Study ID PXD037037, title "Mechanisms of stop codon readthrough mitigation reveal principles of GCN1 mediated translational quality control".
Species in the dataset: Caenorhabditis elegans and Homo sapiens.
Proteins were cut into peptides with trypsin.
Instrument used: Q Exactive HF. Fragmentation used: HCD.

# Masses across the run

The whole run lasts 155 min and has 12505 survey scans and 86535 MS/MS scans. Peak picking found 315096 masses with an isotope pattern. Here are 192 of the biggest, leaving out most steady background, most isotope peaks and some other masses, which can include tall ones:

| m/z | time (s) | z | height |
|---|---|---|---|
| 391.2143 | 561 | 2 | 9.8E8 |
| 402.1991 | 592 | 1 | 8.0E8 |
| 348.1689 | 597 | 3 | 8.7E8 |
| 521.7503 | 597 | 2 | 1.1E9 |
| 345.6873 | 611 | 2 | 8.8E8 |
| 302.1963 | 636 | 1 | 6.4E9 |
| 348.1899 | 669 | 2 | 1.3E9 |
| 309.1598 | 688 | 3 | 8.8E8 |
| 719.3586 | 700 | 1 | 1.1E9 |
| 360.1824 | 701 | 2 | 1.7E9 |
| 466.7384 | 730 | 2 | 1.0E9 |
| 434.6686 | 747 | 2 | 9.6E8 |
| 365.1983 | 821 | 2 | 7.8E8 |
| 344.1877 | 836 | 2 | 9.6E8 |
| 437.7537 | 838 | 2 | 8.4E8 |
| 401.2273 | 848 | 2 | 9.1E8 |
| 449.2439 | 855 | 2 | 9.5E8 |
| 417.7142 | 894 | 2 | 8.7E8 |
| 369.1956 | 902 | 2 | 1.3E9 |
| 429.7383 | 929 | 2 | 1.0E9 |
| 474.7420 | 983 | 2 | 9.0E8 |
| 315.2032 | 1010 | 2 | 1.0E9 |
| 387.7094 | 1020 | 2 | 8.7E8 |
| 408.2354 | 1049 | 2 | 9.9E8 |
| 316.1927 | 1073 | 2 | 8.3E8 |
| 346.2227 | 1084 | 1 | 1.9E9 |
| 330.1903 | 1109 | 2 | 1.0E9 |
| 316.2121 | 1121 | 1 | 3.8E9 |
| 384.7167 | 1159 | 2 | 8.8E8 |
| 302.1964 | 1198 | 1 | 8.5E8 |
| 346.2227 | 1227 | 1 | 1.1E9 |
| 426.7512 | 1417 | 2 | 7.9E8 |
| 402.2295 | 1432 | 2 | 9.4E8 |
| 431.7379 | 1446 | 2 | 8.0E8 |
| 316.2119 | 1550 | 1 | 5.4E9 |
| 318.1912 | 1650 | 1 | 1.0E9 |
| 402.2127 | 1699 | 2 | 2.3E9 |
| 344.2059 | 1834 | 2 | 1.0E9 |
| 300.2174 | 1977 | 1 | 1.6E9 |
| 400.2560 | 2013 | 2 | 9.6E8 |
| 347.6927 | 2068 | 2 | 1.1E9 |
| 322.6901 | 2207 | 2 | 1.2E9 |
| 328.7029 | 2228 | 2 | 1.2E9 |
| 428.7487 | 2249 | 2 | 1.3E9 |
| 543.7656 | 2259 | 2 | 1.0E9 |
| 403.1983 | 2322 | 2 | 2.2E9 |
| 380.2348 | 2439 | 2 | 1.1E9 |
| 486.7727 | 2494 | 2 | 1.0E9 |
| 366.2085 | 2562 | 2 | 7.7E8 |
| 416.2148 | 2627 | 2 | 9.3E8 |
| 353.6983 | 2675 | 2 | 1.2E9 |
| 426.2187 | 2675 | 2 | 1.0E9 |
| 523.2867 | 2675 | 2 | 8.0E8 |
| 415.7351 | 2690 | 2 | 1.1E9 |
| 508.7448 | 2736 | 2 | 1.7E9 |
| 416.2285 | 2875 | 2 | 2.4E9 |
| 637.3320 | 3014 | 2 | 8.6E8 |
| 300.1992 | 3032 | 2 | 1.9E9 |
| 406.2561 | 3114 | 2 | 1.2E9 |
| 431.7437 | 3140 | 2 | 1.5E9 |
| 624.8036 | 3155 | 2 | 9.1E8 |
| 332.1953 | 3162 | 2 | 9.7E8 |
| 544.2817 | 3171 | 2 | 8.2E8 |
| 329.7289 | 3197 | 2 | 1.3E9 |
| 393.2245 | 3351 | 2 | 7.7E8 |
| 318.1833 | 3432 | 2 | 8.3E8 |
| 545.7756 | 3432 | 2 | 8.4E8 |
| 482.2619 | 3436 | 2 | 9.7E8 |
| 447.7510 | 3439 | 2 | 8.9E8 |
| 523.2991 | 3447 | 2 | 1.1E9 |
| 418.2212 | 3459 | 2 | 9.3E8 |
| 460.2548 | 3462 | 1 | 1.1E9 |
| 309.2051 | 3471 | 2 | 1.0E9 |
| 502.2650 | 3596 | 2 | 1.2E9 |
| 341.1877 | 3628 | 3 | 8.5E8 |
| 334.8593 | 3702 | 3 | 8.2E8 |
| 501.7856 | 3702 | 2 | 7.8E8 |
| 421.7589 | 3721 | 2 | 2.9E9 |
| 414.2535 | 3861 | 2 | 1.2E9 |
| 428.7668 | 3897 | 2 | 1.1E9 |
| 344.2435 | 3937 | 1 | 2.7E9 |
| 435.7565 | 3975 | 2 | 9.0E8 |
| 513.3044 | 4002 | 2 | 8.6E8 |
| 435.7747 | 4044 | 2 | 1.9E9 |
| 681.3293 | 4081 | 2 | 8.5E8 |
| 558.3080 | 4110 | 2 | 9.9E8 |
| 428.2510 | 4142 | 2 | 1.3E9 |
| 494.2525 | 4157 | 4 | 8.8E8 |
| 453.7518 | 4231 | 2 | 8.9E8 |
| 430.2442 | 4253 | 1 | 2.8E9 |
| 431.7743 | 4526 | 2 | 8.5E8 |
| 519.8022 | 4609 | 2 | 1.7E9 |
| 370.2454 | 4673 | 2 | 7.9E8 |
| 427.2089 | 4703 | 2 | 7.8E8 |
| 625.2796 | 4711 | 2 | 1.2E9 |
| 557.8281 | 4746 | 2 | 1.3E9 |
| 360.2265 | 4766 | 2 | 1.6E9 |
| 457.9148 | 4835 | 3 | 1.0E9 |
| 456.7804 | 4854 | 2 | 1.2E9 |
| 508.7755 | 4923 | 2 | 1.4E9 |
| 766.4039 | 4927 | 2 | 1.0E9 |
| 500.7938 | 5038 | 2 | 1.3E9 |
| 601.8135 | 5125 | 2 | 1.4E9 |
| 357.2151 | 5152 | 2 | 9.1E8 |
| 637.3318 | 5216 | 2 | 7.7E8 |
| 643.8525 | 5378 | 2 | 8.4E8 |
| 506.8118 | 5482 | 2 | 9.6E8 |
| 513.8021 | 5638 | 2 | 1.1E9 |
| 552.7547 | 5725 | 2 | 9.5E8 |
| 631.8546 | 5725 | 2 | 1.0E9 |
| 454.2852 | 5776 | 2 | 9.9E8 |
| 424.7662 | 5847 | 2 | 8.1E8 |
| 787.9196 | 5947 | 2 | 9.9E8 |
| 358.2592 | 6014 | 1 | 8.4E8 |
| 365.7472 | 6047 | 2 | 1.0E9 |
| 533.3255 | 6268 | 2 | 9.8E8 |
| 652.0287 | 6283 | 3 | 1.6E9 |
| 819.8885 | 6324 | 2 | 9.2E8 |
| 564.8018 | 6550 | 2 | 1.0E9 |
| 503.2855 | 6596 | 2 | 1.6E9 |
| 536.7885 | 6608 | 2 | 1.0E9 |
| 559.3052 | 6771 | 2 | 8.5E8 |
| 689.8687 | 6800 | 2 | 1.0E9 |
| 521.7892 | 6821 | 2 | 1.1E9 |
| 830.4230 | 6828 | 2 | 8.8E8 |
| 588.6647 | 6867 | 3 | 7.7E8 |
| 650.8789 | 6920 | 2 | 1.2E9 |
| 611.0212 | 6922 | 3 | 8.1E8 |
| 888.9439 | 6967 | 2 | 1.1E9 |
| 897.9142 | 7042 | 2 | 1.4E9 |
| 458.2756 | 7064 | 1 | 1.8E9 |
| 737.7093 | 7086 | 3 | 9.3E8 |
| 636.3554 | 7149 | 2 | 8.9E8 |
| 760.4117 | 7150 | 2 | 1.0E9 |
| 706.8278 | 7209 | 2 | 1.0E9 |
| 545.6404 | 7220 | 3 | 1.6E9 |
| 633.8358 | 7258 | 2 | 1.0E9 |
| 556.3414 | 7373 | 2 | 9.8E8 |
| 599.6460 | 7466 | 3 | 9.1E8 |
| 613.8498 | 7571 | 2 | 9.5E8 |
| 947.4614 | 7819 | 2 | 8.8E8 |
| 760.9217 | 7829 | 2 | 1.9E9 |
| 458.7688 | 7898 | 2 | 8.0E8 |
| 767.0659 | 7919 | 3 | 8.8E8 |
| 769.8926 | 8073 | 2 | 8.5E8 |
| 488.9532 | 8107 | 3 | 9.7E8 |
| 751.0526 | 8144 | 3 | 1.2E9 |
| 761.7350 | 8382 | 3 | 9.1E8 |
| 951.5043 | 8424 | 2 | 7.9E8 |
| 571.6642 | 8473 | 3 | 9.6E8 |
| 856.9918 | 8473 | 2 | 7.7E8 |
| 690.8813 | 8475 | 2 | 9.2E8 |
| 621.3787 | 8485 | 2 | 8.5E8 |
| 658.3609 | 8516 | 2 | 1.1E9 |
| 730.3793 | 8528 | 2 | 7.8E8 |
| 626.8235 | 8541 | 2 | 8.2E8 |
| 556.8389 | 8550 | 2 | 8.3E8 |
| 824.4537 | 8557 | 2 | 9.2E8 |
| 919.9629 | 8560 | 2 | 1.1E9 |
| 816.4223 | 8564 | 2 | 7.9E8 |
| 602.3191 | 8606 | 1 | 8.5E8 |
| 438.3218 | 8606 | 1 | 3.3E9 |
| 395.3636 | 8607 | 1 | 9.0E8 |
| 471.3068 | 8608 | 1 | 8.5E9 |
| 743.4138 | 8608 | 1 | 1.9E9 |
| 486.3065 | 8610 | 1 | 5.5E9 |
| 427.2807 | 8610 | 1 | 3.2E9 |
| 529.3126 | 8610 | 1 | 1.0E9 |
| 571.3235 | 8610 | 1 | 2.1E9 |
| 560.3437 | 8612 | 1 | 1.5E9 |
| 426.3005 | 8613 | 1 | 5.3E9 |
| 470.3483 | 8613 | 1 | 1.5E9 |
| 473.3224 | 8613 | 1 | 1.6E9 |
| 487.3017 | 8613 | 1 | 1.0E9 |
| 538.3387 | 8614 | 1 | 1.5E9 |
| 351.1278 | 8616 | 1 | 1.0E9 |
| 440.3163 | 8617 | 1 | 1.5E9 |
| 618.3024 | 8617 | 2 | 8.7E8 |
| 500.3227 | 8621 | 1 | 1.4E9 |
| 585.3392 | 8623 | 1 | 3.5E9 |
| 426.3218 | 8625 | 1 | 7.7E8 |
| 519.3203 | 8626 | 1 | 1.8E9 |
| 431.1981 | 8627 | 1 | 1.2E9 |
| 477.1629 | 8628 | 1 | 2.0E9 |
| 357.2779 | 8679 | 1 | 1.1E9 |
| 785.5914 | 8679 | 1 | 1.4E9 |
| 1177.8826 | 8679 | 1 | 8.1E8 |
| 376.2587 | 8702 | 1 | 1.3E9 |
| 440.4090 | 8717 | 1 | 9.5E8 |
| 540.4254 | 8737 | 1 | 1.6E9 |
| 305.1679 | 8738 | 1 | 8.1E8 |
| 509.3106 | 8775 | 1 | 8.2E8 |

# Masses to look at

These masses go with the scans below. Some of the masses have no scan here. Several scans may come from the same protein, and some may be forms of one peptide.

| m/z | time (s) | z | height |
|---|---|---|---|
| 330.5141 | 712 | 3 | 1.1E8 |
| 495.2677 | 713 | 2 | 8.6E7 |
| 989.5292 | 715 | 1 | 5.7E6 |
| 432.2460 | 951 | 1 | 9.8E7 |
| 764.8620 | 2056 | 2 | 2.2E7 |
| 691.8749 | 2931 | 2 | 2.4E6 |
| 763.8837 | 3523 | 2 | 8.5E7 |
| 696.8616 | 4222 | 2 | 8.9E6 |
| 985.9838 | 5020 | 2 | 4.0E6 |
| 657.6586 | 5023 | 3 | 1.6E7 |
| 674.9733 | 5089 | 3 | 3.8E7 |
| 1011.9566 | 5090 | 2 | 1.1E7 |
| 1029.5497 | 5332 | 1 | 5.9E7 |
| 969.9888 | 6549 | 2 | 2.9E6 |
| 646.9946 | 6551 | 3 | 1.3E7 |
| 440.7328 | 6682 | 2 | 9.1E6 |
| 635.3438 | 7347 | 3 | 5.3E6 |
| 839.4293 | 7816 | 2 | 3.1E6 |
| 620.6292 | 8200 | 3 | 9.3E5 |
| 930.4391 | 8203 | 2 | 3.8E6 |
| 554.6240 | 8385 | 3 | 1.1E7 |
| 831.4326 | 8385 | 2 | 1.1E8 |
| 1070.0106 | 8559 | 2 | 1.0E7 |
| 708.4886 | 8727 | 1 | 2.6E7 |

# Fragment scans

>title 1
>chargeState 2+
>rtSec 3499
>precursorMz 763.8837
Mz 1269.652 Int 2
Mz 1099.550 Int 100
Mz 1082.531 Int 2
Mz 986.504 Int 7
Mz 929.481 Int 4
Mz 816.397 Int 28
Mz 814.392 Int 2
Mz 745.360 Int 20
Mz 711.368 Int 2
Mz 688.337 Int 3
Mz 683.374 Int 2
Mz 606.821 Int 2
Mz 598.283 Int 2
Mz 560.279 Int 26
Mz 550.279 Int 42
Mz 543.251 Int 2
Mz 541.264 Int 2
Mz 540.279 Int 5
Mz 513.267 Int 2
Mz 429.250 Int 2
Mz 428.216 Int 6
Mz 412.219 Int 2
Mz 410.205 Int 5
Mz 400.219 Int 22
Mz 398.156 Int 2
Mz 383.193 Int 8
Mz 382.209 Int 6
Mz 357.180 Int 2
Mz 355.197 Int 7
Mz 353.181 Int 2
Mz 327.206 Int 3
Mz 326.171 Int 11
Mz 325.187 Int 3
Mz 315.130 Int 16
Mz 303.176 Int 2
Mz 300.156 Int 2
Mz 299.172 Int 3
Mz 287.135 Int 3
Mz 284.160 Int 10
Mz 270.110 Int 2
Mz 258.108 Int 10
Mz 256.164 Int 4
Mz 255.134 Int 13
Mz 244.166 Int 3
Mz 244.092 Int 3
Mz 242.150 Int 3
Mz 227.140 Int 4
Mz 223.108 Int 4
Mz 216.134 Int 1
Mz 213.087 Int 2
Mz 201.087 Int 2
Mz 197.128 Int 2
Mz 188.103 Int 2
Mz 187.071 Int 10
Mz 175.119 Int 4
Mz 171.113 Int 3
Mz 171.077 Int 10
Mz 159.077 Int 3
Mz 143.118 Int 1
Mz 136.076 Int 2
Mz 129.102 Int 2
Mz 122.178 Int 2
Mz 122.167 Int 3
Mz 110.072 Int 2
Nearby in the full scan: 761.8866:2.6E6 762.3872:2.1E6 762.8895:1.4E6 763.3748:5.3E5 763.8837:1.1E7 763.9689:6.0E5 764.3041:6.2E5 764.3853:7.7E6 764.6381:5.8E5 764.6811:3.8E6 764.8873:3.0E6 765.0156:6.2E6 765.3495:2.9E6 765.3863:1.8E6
Ion assignments: 175.12 y1; 303.18 y3; 560.28 y6; 688.34 y7; 745.36 y8; 816.40 y9; 929.48 y10; 986.50 y11; 1099.55 y12; 550.28 y12^2+; 606.82 y13^2+; 1269.65 y14; 187.07 b2; 258.11 b3; 315.13 b4; 428.22 b5; 541.26 b6; 598.28 b7; 711.37 b8; 543.25 y6-NH3; 1082.53 y12-NH3; 410.21 b5-H2O; 159.08 a2; 287.14 a4; 400.22 a5; 513.27 a6; 683.37 a8; 143.12 int GL-CO; 171.08 int P(+15.99)G; 171.11 int GL; 201.09 int EA; 227.14 int LP(+15.99); 242.15 int AGL; 284.16 int GLP(+15.99); 299.17 int GIAG; 355.20 int AGLP(+15.99); 412.22 int P(+15.99)GIAG; 540.28 int P(+15.99)GIAGQ
Best hit: GEAGLP(+15.99)GIAGQP(+15.99)GSGAR
P(correct): 0.75
Source protein: Nematode cuticle collagen N-terminal domain-containing protein (col-143, O17038), if the peptide is right

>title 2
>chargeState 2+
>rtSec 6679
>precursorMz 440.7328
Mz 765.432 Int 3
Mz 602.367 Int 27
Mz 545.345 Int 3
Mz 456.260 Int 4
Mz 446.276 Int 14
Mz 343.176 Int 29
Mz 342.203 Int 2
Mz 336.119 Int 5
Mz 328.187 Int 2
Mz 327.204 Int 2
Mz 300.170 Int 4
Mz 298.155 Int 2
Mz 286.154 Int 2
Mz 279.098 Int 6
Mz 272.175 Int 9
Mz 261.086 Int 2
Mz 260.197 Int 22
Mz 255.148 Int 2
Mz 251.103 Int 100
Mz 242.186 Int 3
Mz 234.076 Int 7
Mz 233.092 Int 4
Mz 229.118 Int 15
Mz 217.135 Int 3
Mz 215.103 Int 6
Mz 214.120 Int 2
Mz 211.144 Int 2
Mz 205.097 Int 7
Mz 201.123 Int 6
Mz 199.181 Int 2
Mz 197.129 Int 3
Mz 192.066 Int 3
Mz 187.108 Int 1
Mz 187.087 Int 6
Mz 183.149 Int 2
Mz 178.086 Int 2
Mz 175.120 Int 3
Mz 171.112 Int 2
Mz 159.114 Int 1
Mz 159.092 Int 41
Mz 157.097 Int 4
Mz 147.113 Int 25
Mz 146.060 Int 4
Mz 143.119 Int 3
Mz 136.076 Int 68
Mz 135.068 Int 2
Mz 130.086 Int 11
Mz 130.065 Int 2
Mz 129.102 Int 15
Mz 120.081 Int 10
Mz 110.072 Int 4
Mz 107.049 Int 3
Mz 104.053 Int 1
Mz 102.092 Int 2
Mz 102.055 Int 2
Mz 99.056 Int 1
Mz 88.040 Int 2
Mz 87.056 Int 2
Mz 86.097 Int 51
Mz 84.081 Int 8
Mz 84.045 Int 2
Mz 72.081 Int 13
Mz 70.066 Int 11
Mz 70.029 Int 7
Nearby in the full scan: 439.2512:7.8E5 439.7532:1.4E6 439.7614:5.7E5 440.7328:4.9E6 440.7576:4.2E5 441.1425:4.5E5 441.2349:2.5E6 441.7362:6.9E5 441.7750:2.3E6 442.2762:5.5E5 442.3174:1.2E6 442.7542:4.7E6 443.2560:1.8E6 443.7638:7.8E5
Ion assignments: 147.11 y1; 260.20 y2; 446.28 y3; 545.35 y4; 602.37 y5; 765.43 y6; 279.10 b2; 336.12 b3; 129.10 y1-H2O; 130.09 y1-NH3; 242.19 y2-H2O; 261.09 b2-H2O; 88.04 a1; 251.10 a2; 157.10 int GV; 272.18 int WL-CO; 286.15 int VW; 300.17 int WL; 343.18 int GVW; 456.26 int GVWL; 72.08 V immonium; 84.08 K-NH3 immonium; 86.10 L/I immonium; 136.08 Y immonium; 159.09 W immonium
Best hit: N(+0.98)YGVWLK
P(correct): 0.99
Source protein: Large ribosomal subunit protein eL20 (rpl-18A, O44480)

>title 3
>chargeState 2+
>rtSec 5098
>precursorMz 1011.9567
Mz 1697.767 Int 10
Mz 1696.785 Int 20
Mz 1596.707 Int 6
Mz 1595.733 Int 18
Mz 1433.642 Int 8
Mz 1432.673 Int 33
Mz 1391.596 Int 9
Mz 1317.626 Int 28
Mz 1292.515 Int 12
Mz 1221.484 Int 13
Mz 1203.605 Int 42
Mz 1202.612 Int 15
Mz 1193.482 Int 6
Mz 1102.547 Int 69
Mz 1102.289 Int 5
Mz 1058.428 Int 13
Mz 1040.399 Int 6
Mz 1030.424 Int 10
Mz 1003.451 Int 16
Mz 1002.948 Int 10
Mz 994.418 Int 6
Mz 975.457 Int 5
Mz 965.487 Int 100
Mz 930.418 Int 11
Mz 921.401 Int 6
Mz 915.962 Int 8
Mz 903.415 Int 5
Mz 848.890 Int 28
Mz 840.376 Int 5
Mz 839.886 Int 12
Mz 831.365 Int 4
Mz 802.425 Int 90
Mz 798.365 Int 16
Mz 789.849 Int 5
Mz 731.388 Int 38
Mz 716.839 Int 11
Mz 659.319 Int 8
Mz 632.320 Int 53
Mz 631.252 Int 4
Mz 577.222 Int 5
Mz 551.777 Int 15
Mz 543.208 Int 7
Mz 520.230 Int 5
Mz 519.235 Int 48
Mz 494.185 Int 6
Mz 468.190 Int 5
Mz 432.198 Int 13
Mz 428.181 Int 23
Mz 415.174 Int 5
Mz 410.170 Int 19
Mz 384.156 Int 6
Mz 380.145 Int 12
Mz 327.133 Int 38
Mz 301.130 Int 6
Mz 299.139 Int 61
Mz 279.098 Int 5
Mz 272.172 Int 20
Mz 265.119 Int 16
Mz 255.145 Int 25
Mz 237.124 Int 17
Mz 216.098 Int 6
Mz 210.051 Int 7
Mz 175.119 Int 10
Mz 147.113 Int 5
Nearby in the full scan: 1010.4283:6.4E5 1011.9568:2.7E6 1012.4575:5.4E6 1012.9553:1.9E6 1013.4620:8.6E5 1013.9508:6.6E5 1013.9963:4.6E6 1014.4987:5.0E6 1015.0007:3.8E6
Ion assignments: 175.12 y1; 272.17 y2; 432.20 y3; 519.24 y4; 632.32 y5; 731.39 y6; 802.43 y7; 965.49 y8; 1102.55 y9; 551.78 y9^2+; 1203.61 y10; 1317.63 y11; 659.32 y11^2+; 1432.67 y12; 716.84 y12^2+; 1595.73 y13; 798.37 y13^2+; 1696.79 y14; 848.89 y14^2+; 930.42 y15^2+; 327.13 b2; 428.18 b3; 1058.43 b8; 1221.48 b9; 1292.52 b10; 1391.60 b11; 255.15 y2-NH3; 415.17 y3-NH3; 789.85 y13-NH3^2+; 839.89 y14-H2O^2+; 840.38 y14-NH3^2+; 921.40 y15-H2O^2+; 410.17 b3-H2O; 1040.40 b8-H2O; 299.14 a2; 1030.42 a8; 1193.48 a9; 1002.95 prec-H2O^2+; 1003.45 prec-NH3^2+; 216.10 int NT; 237.12 int YT-CO; 265.12 int YT; 279.10 int YD; 301.13 int HY; 380.15 int TYD; 494.19 int TYDN; 543.21 int YTYD
Best hit: YYTYDNTHYAVISC(+57.02)PR
P(correct): 0.99
Source protein: Candidate secreted effector protein (y62h9a.3, Q9XWT5)

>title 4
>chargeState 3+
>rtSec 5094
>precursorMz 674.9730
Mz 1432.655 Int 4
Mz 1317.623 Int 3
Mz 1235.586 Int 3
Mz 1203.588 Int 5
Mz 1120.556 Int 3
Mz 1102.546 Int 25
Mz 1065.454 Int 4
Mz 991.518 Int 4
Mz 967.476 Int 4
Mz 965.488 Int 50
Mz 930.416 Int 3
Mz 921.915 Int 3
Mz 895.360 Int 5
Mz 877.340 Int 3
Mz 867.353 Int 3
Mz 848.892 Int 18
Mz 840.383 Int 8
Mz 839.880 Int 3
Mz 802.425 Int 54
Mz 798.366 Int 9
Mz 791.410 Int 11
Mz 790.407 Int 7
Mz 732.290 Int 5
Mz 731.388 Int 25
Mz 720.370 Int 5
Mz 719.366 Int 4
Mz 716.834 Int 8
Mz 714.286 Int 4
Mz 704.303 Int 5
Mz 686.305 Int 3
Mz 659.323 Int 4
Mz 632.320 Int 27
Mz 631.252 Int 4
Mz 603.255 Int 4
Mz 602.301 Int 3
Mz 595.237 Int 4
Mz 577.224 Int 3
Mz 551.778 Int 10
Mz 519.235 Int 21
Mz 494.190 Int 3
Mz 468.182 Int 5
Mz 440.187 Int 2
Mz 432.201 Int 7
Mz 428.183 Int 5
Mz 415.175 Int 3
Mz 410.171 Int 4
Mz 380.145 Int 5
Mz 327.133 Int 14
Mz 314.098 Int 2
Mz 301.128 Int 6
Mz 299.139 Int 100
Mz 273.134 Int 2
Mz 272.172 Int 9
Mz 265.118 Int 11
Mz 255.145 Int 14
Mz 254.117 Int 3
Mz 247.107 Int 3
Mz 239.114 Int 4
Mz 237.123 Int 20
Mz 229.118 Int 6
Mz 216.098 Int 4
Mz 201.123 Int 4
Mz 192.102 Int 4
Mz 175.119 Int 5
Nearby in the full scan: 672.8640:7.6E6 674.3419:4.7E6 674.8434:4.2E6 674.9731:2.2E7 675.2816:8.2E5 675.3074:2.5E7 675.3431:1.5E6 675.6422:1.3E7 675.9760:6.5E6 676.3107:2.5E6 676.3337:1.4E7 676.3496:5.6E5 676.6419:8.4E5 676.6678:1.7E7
Same neutral mass as scan 3, at another charge and at about the same time. The peaks in common include that scan's y9^2+, y10, y11^2+, y12, y12^2+, y13^2+, y14^2+ and y15^2+.
Ion assignments: 175.12 y1; 272.17 y2; 432.20 y3; 519.24 y4; 632.32 y5; 731.39 y6; 802.43 y7; 965.49 y8; 1102.55 y9; 551.78 y9^2+; 1203.59 y10; 602.30 y10^2+; 659.32 y11^2+; 1432.66 y12; 716.83 y12^2+; 798.37 y13^2+; 848.89 y14^2+; 930.42 y15^2+; 327.13 b2; 428.18 b3; 255.15 y2-NH3; 415.18 y3-NH3; 839.88 y14-H2O^2+; 840.38 y14-NH3^2+; 921.92 y15-NH3^2+; 410.17 b3-H2O; 299.14 a2; 201.12 int IS; 216.10 int NT; 237.12 int YT-CO; 239.11 int TH; 247.11 int YT-H2O; 265.12 int YT; 273.13 int HY-CO; 301.13 int HY; 380.15 int TYD; 468.18 int DNTH; 494.19 int TYDN
Best hit: YYTYDNTHYAVISC(+57.02)PR
P(correct): 0.99
Source protein: Candidate secreted effector protein (y62h9a.3, Q9XWT5)

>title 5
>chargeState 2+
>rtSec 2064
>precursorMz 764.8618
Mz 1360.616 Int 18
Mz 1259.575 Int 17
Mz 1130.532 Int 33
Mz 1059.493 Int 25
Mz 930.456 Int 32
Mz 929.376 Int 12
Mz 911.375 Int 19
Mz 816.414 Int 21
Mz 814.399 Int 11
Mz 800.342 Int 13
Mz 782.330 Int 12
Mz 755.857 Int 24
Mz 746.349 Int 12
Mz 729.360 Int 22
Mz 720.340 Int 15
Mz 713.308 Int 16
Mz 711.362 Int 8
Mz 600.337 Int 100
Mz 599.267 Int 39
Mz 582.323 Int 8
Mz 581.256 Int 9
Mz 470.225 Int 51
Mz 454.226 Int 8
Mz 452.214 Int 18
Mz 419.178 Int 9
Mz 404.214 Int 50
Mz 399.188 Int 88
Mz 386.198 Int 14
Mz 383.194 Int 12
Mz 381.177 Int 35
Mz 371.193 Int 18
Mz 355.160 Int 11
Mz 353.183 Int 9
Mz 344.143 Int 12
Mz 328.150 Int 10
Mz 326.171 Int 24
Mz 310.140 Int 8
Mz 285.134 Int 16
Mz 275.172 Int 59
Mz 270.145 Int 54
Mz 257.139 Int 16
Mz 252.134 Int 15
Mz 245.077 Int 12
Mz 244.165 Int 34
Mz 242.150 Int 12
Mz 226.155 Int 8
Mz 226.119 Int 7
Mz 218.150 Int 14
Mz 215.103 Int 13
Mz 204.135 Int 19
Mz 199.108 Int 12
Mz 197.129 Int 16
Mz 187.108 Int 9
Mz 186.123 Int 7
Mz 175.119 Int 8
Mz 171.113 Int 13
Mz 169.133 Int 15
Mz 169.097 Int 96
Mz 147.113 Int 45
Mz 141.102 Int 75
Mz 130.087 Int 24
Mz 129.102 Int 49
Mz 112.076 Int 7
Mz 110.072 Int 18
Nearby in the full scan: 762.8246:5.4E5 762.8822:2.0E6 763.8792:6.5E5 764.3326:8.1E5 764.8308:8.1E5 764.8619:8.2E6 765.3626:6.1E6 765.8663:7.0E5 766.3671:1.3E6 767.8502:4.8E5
Ion assignments: no assignments
Best hit: none found

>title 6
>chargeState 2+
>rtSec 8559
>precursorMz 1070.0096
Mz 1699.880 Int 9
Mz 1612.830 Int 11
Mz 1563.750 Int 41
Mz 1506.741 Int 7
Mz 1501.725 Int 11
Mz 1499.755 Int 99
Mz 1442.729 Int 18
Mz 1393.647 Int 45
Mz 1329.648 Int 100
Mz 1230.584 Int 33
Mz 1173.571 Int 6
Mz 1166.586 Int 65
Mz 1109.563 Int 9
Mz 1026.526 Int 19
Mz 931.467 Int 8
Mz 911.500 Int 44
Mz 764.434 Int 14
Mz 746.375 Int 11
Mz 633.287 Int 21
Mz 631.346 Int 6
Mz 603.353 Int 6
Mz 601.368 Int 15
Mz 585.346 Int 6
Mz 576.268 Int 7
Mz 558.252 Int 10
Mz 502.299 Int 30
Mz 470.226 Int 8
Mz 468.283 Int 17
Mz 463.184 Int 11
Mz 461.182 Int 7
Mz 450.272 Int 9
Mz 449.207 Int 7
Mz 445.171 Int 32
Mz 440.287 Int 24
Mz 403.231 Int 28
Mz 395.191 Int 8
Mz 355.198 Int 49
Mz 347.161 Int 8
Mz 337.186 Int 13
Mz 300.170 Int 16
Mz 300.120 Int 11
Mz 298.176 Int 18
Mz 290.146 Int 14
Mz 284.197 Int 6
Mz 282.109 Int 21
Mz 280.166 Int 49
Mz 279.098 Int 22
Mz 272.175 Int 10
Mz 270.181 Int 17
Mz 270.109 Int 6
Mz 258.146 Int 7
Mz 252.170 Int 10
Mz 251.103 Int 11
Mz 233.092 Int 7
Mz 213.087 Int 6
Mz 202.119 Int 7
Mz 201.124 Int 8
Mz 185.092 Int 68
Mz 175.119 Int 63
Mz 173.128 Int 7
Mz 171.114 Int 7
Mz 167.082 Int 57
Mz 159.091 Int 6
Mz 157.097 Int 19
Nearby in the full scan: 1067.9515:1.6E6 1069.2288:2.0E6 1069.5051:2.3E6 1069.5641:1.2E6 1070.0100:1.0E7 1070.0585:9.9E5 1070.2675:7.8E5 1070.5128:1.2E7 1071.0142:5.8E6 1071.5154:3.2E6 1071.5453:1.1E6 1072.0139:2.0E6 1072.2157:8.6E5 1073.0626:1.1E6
Ion assignments: 175.12 y1; 290.15 y2; 403.23 y3; 502.30 y4; 601.37 y5; 764.43 y6; 911.50 y7; 1026.53 y8; 1173.57 y9; 1230.58 y10; 1393.65 y11; 1506.74 y12; 1563.75 y13; 279.10 b2; 463.18 b4; 576.27 b5; 633.29 b6; 746.38 b7; 1109.56 y9-CH4SO; 1166.59 y10-CH4SO; 1329.65 y11-CH4SO; 1442.73 y12-CH4SO; 1499.76 y13-CH4SO; 1612.83 y14-CH4SO; 1699.88 y15-CH4SO; 445.17 b4-H2O; 558.25 b5-H2O; 251.10 a2; 258.15 int SIG; 280.17 int PSI-H2O; 282.11 int DPS-H2O; 284.20 int IGI; 298.18 int PSI; 300.12 int DPS; 355.20 int PSIG; 468.28 int PSIGI; 631.35 int PSIGIY
Best hit: YDPSIGIYGM(+15.99)DFYVVLDR
P(correct): 0.99
Source protein: Large ribosomal subunit protein uL5B (rpl-11.2, Q19162)

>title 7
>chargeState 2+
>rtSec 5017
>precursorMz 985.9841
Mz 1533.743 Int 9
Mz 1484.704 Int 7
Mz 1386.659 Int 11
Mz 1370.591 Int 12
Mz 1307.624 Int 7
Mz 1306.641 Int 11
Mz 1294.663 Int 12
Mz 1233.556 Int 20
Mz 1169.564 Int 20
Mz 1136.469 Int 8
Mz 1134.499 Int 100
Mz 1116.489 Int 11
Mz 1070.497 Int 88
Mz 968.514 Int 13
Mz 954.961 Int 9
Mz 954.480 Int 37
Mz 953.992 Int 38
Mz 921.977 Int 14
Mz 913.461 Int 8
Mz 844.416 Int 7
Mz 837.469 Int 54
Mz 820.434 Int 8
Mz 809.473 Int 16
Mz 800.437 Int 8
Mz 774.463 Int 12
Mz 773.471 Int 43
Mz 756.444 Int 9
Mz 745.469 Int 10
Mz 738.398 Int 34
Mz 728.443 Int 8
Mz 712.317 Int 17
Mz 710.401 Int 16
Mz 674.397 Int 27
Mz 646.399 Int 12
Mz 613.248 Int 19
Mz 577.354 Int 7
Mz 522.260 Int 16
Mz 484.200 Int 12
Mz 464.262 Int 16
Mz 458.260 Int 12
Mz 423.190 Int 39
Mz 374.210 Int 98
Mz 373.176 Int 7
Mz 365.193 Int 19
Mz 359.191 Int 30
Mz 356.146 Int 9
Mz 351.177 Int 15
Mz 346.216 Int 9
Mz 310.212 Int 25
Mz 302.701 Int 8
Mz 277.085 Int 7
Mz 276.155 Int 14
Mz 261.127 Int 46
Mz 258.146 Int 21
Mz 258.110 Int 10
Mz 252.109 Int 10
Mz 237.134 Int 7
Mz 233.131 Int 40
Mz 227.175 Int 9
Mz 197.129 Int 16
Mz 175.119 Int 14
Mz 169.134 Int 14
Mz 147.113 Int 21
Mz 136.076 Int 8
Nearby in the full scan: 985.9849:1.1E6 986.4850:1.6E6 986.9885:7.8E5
Ion assignments: 147.11 y1; 276.16 y2; 423.19 y3; 522.26 y4; 1134.50 y9; 1233.56 y10; 261.13 b2; 374.21 b3; 738.40 b6; 837.47 b7; 258.15 y2-H2O; 359.19 y3-CH4SO; 458.26 y4-CH4SO; 1070.50 y9-CH4SO; 1116.49 y9-H2O; 1169.56 y10-CH4SO; 197.13 b2-CH4SO; 310.21 b3-CH4SO; 674.40 b6-CH4SO; 773.47 b7-CH4SO; 820.43 b7-NH3; 233.13 a2; 346.22 a3; 710.40 a6; 809.47 a7; 227.18 int LI; 237.13 int HV; 252.11 int NH; 258.11 int EQ; 277.09 int M(+15.99)E; 351.18 int NHV; 356.15 int PEE; 365.19 int LNH; 464.26 int LNHV; 484.20 int PEEQ; 613.25 int PEEQE; 712.32 int PEEQEV
Best hit: M(+15.99)LILNHVPEEQEVM(+15.99)EK
P(correct): 0.99
Source protein: Saposin B-type domain-containing protein (spp-13, O17387)

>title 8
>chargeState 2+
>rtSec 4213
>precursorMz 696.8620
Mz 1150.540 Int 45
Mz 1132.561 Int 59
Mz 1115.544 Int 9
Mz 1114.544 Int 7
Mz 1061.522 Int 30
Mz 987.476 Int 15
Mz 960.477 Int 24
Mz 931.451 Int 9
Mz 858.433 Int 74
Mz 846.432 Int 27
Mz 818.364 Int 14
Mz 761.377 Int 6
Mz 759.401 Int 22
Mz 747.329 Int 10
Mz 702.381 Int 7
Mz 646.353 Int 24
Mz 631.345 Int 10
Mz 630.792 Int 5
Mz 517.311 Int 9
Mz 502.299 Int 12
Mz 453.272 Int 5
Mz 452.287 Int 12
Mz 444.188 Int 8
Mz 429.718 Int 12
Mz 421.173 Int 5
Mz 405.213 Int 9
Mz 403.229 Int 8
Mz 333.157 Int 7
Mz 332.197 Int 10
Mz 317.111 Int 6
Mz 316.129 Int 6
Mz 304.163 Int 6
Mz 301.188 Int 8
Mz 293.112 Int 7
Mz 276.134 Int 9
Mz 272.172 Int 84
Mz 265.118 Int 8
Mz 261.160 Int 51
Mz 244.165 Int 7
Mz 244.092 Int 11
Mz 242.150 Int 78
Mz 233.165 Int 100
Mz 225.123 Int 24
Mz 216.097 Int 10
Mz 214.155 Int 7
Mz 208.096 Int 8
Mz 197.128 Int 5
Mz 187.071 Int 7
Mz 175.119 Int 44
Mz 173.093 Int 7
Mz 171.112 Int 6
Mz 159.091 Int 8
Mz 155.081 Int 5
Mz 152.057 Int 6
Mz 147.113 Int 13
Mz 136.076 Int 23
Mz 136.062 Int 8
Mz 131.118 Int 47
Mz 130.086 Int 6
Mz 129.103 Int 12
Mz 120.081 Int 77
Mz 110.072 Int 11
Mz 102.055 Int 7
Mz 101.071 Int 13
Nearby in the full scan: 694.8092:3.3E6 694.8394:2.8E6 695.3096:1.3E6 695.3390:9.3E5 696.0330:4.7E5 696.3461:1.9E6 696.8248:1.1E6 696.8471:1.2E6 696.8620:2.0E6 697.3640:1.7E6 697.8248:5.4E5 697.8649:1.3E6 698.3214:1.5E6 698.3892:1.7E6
Ion assignments: 175.12 y1; 304.16 y2; 403.23 y3; 502.30 y4; 631.35 y5; 702.38 y6; 759.40 y7; 846.43 y8; 960.48 y9; 1061.52 y10; 1132.56 y11; 261.16 b2; 332.20 b3; 1114.54 y11-H2O; 1115.54 y11-NH3; 233.17 a2; 155.08 int AT-H2O; 173.09 int AT; 216.10 int TN; 102.06 E immonium; 120.08 F immonium
Best hit: FIATNSGAEVVER
P(correct): 0.99
Source protein: Ufm1-specific protease (odr-8, Q94218)
Further peaks fit a co-eluting peptide: LQYEPDETLQR (2+), giving 242.15 b2; 405.21 b3; 517.31 y4; 646.35 y5; 761.38 y6; 858.43 y7; 987.48 y8; 1150.54 y9

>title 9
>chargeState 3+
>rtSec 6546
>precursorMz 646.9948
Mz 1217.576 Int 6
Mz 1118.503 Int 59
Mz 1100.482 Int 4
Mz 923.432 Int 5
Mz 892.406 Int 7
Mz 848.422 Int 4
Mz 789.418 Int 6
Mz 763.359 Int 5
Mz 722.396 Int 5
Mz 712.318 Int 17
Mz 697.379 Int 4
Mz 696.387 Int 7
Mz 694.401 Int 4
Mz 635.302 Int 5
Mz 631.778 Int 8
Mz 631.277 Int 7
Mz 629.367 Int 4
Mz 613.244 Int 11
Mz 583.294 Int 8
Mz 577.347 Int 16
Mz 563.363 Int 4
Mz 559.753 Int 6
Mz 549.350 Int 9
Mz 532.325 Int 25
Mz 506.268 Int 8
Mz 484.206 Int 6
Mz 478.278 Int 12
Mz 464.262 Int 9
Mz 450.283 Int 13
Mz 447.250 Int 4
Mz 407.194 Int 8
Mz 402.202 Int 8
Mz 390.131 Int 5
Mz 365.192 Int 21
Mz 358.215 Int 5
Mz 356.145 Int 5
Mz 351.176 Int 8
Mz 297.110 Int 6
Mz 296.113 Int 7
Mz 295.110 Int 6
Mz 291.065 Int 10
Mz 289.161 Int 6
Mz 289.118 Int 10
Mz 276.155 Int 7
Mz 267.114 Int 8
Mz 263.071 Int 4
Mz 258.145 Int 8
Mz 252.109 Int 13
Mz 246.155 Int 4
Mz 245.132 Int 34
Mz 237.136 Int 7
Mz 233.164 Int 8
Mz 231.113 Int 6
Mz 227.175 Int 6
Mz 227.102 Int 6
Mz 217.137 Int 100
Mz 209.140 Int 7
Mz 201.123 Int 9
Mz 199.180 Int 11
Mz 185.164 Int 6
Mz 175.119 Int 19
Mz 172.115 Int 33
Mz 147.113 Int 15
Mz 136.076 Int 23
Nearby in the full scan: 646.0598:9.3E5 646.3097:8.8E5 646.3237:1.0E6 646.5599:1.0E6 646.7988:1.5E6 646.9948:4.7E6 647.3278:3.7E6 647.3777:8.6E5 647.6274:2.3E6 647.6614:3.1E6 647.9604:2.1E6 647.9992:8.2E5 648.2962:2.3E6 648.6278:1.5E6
Ion assignments: 147.11 y1; 276.16 y2; 407.19 y3; 506.27 y4; 635.30 y5; 763.36 y6; 892.41 y7; 1118.50 y9; 559.75 y9^2+; 1217.58 y10; 245.13 b2; 358.22 b3; 722.40 b6; 258.15 y2-H2O; 1100.48 y9-H2O; 217.14 a2; 694.40 a6; 351.18 int NHV; 356.15 int PEE; 365.19 int LNH; 464.26 int LNHV; 478.28 int ILNH; 484.21 int PEEQ; 613.24 int PEEQE; 712.32 int PEEQEV
Best hit: MLILNHVPEEQEVMEK
P(correct): 0.99
Source protein: Saposin B-type domain-containing protein (spp-13, O17387)

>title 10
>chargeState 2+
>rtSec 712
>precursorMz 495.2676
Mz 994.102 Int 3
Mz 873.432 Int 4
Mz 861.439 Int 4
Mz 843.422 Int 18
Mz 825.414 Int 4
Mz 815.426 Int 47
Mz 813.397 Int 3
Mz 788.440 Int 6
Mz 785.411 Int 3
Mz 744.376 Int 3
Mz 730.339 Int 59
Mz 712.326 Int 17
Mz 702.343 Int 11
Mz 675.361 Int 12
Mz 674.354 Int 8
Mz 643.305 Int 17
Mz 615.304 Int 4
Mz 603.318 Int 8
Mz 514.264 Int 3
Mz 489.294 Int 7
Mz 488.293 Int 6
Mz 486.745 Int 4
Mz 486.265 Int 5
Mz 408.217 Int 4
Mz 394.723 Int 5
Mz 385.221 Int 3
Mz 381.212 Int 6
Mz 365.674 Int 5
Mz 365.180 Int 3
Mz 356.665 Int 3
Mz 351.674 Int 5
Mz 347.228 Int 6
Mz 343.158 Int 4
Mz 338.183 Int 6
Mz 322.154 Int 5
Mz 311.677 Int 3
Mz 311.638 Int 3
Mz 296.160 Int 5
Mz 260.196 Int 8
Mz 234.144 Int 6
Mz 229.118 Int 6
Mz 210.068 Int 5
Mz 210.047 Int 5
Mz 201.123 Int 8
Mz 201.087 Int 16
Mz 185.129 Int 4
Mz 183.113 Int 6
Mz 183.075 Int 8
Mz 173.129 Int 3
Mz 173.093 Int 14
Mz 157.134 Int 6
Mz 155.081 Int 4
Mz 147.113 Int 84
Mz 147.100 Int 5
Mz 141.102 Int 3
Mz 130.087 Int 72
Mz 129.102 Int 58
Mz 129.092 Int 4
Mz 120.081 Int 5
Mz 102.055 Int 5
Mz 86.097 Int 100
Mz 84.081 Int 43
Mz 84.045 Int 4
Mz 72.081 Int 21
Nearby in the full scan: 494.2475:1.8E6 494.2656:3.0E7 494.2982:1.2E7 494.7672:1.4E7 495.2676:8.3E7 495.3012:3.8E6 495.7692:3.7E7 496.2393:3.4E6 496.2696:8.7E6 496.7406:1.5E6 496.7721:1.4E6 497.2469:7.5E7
Ion assignments: 147.11 y1; 260.20 y2; 347.23 y3; 381.21 y6^2+; 229.12 b2; 385.22 b3; 514.26 b4; 643.31 b5; 322.15 b5^2+; 730.34 b6; 365.67 b6^2+; 843.42 b7; 129.10 y1-H2O; 130.09 y1-NH3; 873.43 y7-NH3; 712.33 b6-H2O; 356.67 b6-H2O^2+; 825.41 b7-H2O; 201.12 a2; 702.34 a6; 815.43 a7; 486.27 prec-H2O^2+; 72.08 V immonium; 84.05 E-H2O immonium; 84.08 K-NH3 immonium; 86.10 L/I immonium; 102.06 E immonium
Best hit: VEREESIK
P(correct): 0.95
Source protein: Large ribosomal subunit protein uL5B (rpl-11.2, Q19162)

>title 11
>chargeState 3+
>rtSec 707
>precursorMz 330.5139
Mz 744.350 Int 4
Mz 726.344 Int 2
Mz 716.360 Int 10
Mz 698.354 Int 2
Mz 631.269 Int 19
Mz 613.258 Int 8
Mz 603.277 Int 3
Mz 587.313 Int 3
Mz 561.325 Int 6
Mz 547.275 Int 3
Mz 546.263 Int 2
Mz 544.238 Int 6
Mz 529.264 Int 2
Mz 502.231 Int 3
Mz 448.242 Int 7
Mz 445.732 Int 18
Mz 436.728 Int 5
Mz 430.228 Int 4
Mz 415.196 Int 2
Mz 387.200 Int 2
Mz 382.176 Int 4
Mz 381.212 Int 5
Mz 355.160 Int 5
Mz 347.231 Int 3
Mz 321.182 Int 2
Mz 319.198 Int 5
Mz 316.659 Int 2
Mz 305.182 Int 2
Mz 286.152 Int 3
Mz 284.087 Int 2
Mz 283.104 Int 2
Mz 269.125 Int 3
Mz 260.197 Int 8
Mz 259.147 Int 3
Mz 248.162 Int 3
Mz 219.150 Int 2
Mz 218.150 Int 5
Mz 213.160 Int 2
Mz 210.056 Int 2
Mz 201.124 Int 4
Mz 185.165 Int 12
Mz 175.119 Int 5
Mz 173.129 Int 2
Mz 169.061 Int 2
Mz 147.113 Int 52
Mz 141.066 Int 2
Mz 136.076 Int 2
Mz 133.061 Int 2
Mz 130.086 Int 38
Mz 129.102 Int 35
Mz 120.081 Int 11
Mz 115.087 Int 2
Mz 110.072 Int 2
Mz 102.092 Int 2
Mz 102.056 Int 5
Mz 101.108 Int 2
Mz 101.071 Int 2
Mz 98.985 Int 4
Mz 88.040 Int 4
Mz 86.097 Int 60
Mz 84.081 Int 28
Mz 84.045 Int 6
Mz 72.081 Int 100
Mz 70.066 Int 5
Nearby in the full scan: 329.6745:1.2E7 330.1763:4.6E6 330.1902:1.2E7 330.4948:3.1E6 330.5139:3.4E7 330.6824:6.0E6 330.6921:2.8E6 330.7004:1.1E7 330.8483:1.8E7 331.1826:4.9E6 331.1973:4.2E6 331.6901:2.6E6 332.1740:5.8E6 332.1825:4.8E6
Same neutral mass as scan 10, at another charge and at about the same time. The peaks in common include scan 10's y1, y2, y3 and y6^2+.
Ion assignments: 147.11 y1; 260.20 y2; 347.23 y3; 381.21 y6^2+; 445.73 y7^2+; 129.10 y1-H2O; 130.09 y1-NH3; 436.73 y7-H2O^2+; 201.12 a2; 286.15 int ER; 415.20 int ERE; 544.24 int EREE; 72.08 V immonium; 84.05 E-H2O immonium; 84.08 K-NH3 immonium; 86.10 L/I immonium; 101.11 K immonium; 102.06 E immonium
Best hit: VEREESIK
P(correct): 0.98
Source protein: Large ribosomal subunit protein uL5B (rpl-11.2, Q19162)

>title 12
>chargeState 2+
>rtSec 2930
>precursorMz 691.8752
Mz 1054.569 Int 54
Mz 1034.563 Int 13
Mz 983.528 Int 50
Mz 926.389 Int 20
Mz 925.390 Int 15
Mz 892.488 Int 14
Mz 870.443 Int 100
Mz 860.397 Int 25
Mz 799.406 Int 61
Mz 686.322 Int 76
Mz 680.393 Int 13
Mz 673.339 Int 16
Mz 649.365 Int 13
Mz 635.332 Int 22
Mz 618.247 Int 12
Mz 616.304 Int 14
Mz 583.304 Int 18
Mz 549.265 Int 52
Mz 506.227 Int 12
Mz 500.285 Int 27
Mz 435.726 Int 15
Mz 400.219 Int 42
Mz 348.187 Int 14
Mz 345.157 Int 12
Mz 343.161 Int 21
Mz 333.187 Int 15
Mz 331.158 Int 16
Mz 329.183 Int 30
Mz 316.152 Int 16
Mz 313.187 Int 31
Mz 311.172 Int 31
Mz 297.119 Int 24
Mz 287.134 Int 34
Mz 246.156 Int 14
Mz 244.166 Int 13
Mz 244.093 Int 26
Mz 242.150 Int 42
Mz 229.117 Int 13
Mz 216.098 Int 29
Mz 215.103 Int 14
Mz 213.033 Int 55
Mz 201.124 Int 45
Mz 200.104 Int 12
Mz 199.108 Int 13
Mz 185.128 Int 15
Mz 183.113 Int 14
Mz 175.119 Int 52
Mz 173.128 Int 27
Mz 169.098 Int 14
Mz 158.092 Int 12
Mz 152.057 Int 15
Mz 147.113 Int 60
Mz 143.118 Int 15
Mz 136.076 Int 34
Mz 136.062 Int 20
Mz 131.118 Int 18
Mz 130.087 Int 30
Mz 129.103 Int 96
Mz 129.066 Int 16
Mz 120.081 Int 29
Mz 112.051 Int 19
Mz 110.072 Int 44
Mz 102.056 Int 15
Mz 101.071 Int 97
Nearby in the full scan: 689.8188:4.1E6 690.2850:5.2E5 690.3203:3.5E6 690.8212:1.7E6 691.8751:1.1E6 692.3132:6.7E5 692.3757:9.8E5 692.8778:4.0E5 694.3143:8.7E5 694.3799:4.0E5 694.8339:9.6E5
Ion assignments: 175.12 y1; 246.16 y2; 333.19 y3; 549.27 y5; 686.32 y6; 799.41 y7; 870.44 y8; 435.73 y8^2+; 983.53 y9; 1054.57 y10; 635.33 y12^2+; 201.12 b2; 329.18 b3; 400.22 b4; 158.09 y1-NH3; 583.30 y11-NH3^2+; 183.11 b2-H2O; 311.17 b3-H2O; 680.39 b7-NH3; 173.13 a2; 185.13 int AL; 200.10 int QA; 216.10 int SQ; 287.13 int SQA; 313.19 int QAL; 101.07 Q immonium; 102.06 E immonium; 110.07 H immonium
Best hit: LSQALALHSESAR
P(correct): 0.99
Source protein: Ufm1-specific protease (odr-8, Q94218)

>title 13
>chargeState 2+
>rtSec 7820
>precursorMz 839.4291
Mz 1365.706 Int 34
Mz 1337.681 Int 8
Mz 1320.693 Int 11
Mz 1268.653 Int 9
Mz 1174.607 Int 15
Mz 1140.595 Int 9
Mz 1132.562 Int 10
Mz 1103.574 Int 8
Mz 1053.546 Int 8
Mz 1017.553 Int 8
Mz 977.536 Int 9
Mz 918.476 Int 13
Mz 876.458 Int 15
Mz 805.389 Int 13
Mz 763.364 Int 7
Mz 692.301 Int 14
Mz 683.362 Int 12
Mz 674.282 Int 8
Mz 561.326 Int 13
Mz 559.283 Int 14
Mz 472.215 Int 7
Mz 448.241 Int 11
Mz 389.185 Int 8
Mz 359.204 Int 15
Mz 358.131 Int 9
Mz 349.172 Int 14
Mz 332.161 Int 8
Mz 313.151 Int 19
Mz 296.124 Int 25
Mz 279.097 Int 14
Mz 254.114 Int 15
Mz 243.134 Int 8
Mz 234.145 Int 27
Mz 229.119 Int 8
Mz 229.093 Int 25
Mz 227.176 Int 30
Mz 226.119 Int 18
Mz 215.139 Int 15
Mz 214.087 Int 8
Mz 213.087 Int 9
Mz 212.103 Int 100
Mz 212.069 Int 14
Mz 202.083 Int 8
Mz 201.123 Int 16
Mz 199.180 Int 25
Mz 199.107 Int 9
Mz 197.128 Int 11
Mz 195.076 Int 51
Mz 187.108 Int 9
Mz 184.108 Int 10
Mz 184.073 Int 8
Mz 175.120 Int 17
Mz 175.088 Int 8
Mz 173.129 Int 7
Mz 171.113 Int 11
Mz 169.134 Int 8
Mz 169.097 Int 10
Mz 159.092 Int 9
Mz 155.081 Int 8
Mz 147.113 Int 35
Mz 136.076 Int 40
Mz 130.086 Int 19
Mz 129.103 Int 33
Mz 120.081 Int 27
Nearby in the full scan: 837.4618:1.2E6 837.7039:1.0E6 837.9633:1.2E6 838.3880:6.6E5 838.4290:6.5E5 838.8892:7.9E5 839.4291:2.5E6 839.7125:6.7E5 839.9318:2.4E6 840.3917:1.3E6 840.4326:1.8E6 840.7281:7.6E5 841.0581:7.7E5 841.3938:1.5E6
Ion assignments: 147.11 y1; 234.15 y2; 349.17 y3; 448.24 y4; 561.33 y5; 977.54 y8; 1140.60 y9; 1268.65 y11; 1365.71 y12; 683.36 y12^2+; 212.10 b2; 313.15 b3; 129.10 y1-H2O; 130.09 y1-NH3; 195.08 b2-NH3; 296.12 b3-NH3; 184.11 a2; 155.08 int PG; 171.11 int PT-CO; 199.11 int PT; 199.18 int IL-CO; 226.12 int PGA; 227.18 int IL; 389.19 int PGAY; 692.30 int PGAYTW(+15.99); 136.08 Y immonium; 159.09 W immonium
Best hit: NPTPGAYTW(+15.99)ILVDSK
P(correct): 0.70
Source protein: Candidate secreted effector protein (y62h9a.3, Q9XWT5), if the peptide is right

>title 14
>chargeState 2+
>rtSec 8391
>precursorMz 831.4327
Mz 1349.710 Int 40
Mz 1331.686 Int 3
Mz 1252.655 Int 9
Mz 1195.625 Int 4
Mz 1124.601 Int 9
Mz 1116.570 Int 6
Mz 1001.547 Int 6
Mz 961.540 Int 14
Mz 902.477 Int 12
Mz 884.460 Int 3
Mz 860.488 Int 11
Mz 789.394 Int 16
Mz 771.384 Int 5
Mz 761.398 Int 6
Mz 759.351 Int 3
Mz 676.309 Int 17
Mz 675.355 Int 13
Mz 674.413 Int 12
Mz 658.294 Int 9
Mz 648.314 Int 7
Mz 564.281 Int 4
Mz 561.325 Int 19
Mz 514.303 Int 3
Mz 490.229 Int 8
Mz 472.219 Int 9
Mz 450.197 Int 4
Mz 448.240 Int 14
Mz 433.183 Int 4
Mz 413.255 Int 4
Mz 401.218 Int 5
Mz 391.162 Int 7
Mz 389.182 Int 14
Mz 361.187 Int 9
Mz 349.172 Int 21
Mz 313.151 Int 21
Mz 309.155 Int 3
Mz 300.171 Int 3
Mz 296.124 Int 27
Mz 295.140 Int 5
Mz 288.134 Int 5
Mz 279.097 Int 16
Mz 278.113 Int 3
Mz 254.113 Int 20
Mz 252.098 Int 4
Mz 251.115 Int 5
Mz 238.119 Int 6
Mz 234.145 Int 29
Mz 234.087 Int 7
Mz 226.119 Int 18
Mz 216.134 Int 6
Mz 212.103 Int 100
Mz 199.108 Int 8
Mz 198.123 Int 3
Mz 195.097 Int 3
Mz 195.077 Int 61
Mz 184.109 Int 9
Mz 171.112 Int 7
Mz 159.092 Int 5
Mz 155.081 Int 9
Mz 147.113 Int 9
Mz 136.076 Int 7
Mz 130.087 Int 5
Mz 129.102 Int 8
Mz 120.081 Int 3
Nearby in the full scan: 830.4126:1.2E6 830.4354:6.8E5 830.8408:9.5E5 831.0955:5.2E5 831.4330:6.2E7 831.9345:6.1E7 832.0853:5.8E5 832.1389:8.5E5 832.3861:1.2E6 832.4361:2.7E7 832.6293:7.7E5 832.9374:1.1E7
Ion assignments: 147.11 y1; 234.15 y2; 349.17 y3; 448.24 y4; 561.33 y5; 674.41 y6; 860.49 y7; 961.54 y8; 1124.60 y9; 1252.66 y11; 1349.71 y12; 675.36 y12^2+; 212.10 b2; 313.15 b3; 129.10 y1-H2O; 130.09 y1-NH3; 216.13 y2-H2O; 195.08 b2-NH3; 295.14 b3-H2O; 296.12 b3-NH3; 450.20 b5-NH3; 184.11 a2; 155.08 int PG; 171.11 int PT-CO; 199.11 int PT; 226.12 int PGA; 288.13 int TW; 300.17 int WI; 389.18 int PGAY; 401.22 int TWI; 413.26 int WIL; 490.23 int PGAYT; 514.30 int TWIL; 564.28 int YTWI; 676.31 int PGAYTW; 136.08 Y immonium; 159.09 W immonium
Best hit: NPTPGAYTWILVDSK
P(correct): 0.99
Source protein: Candidate secreted effector protein (y62h9a.3, Q9XWT5)

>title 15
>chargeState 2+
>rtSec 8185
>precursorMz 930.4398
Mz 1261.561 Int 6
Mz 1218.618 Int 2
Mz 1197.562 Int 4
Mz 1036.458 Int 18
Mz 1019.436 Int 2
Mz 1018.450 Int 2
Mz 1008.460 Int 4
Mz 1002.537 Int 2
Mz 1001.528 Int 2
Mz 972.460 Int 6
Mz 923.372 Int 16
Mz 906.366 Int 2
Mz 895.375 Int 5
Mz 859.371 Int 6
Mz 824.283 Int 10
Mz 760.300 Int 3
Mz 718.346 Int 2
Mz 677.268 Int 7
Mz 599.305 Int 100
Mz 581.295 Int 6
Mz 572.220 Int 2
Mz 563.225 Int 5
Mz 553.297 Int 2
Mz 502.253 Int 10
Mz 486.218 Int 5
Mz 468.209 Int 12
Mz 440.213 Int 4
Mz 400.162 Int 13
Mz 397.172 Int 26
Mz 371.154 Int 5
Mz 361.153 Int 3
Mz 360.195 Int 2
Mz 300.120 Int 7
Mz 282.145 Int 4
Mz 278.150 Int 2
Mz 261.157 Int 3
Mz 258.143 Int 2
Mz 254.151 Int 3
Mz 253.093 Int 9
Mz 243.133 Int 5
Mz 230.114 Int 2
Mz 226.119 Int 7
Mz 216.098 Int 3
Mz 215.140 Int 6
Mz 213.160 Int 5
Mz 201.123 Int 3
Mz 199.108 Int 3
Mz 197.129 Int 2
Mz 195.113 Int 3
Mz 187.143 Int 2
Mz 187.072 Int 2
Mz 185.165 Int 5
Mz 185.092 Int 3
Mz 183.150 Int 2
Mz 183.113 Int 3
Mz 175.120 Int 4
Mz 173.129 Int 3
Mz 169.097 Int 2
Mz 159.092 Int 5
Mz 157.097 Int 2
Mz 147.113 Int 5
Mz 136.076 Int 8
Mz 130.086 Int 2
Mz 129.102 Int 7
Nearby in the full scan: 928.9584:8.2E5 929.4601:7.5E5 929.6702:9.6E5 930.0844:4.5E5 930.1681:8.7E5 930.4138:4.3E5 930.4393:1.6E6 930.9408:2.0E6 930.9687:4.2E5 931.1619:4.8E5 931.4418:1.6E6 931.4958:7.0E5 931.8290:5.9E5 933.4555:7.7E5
Ion assignments: 502.25 y5; 599.31 y6; 253.09 b2; 400.16 b3; 563.23 b4; 677.27 b5; 923.37 b7; 1036.46 b8; 1261.56 b10; 581.30 y6-H2O; 760.30 b6-CH4SO; 859.37 b7-CH4SO; 972.46 b8-CH4SO; 1018.45 b8-H2O; 1019.44 b8-NH3; 1197.56 b10-CH4SO; 895.38 a7; 1008.46 a8; 157.10 int PS-CO; 185.09 int PS; 185.17 int VL-CO; 187.07 int DA; 195.11 int PP; 213.16 int VL; 226.12 int PQ; 282.15 int PPS; 300.12 int PSD; 360.20 int M(+15.99)VL; 361.15 int NM(+15.99)V; 371.15 int PSDA; 397.17 int PPSD; 468.21 int PPSDA; 572.22 int FYNM(+15.99); 136.08 Y immonium
Best hit: DHFYNM(+15.99)VLPQPPSDAI
P(correct): 0.99
Source protein: Ufm1-specific protease (odr-8, Q94218)

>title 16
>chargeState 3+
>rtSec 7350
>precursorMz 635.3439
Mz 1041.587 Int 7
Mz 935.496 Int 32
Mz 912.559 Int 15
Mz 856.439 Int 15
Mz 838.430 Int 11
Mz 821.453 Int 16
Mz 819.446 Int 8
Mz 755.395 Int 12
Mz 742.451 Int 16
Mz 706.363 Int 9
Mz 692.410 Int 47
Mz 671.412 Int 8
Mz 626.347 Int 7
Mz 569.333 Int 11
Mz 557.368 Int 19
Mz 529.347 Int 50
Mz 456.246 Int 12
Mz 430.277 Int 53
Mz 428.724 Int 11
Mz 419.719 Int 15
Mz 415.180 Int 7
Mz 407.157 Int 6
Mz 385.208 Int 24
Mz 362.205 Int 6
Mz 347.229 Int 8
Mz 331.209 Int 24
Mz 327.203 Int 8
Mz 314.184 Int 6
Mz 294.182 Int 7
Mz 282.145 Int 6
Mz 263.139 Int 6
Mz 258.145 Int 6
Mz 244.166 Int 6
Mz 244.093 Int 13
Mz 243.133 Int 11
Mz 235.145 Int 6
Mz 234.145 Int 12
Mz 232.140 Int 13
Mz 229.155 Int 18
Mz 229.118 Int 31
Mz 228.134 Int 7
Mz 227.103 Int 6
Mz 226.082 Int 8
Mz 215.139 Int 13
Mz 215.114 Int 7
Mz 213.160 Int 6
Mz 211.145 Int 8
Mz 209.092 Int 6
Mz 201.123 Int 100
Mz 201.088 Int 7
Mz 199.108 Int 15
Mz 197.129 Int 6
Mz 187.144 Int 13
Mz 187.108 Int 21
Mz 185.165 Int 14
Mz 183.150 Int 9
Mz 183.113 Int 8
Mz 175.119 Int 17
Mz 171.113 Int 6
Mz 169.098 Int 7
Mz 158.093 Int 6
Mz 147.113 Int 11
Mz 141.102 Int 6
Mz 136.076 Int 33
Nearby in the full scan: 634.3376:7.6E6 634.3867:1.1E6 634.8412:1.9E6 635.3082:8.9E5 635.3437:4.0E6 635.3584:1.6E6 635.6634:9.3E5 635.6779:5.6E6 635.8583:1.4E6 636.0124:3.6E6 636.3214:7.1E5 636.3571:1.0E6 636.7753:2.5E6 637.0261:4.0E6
Ion assignments: 175.12 y1; 232.14 y2; 331.21 y3; 430.28 y4; 529.35 y5; 692.41 y6; 821.45 y7; 935.50 y8; 199.11 b2; 385.21 b3; 456.25 b4; 569.33 b5; 626.35 b6; 755.40 b7; 856.44 b8; 428.72 b8^2+; 158.09 y1-NH3; 215.11 y2-NH3; 314.18 y3-NH3; 838.43 b8-H2O; 419.72 b8-H2O^2+; 171.11 a2; 187.14 int TL-CO; 197.13 int TL-H2O; 215.14 int TL; 226.08 int NE-H2O; 228.13 int LN; 235.15 int YV-CO; 244.09 int NE; 258.15 int K(+58.01)A; 263.14 int YV; 362.21 int YVV; 407.16 int NEY; 136.08 Y immonium
Best hit: PTK(+58.01)ALGETLNEYVVVGR
P(correct): 0.75
Source protein: Large ribosomal subunit protein eL20 (rpl-18A, O44480), if the peptide is right

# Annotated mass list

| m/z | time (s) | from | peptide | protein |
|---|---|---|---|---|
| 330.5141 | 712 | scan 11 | VEREESIK | rpl-11.2 |
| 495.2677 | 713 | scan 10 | VEREESIK | rpl-11.2 |
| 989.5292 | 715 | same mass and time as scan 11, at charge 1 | VEREESIK | rpl-11.2 |
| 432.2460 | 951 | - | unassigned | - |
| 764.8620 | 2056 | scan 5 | unassigned | - |
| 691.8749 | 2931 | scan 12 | LSQALALHSESAR | odr-8 |
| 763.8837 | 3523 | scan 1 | GEAGLP(+15.99)GIAGQP(+15.99)GSGAR (uncertain) | col-143, if the peptide is right |
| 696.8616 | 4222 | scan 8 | FIATNSGAEVVER | odr-8 |
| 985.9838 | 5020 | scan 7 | M(+15.99)LILNHVPEEQEVM(+15.99)EK | spp-13 |
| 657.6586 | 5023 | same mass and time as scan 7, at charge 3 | M(+15.99)LILNHVPEEQEVM(+15.99)EK | spp-13 |
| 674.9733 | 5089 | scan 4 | YYTYDNTHYAVISC(+57.02)PR | y62h9a.3 |
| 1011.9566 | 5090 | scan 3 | YYTYDNTHYAVISC(+57.02)PR | y62h9a.3 |
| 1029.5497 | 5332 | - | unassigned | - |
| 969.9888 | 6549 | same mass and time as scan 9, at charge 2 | MLILNHVPEEQEVMEK | spp-13 |
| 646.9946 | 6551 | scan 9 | MLILNHVPEEQEVMEK | spp-13 |
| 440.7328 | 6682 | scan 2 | N(+0.98)YGVWLK | rpl-18A |
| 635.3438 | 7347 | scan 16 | PTK(+58.01)ALGETLNEYVVVGR (uncertain) | rpl-18A, if the peptide is right |
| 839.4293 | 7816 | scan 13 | NPTPGAYTW(+15.99)ILVDSK (uncertain) | y62h9a.3, if the peptide is right |
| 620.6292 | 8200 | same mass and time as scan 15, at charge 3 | DHFYNM(+15.99)VLPQPPSDAI | odr-8 |
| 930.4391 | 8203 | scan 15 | DHFYNM(+15.99)VLPQPPSDAI | odr-8 |
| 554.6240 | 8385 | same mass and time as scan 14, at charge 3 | NPTPGAYTWILVDSK | y62h9a.3 |
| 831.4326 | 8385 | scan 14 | NPTPGAYTWILVDSK | y62h9a.3 |
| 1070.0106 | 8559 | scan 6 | YDPSIGIYGM(+15.99)DFYVVLDR | rpl-11.2 |
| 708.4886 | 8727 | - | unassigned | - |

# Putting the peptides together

- Scans 3, 4 and 14: 2 peptides of Candidate secreted effector protein (y62h9a.3, Q9XWT5). These scans cover residues 123-153 of its 214 residues. Scan 13 may belong here too.
- Scans 6, 10 and 11: 2 peptides of Large ribosomal subunit protein uL5B (rpl-11.2, Q19162). These scans cover residues 126-143 and 164-171 of its 196 residues.
- Scans 8, 12 and 15: 3 peptides of Ufm1-specific protease (odr-8, Q94218). These scans cover residues 362-374, 489-501 and 574-589 of its 589 residues.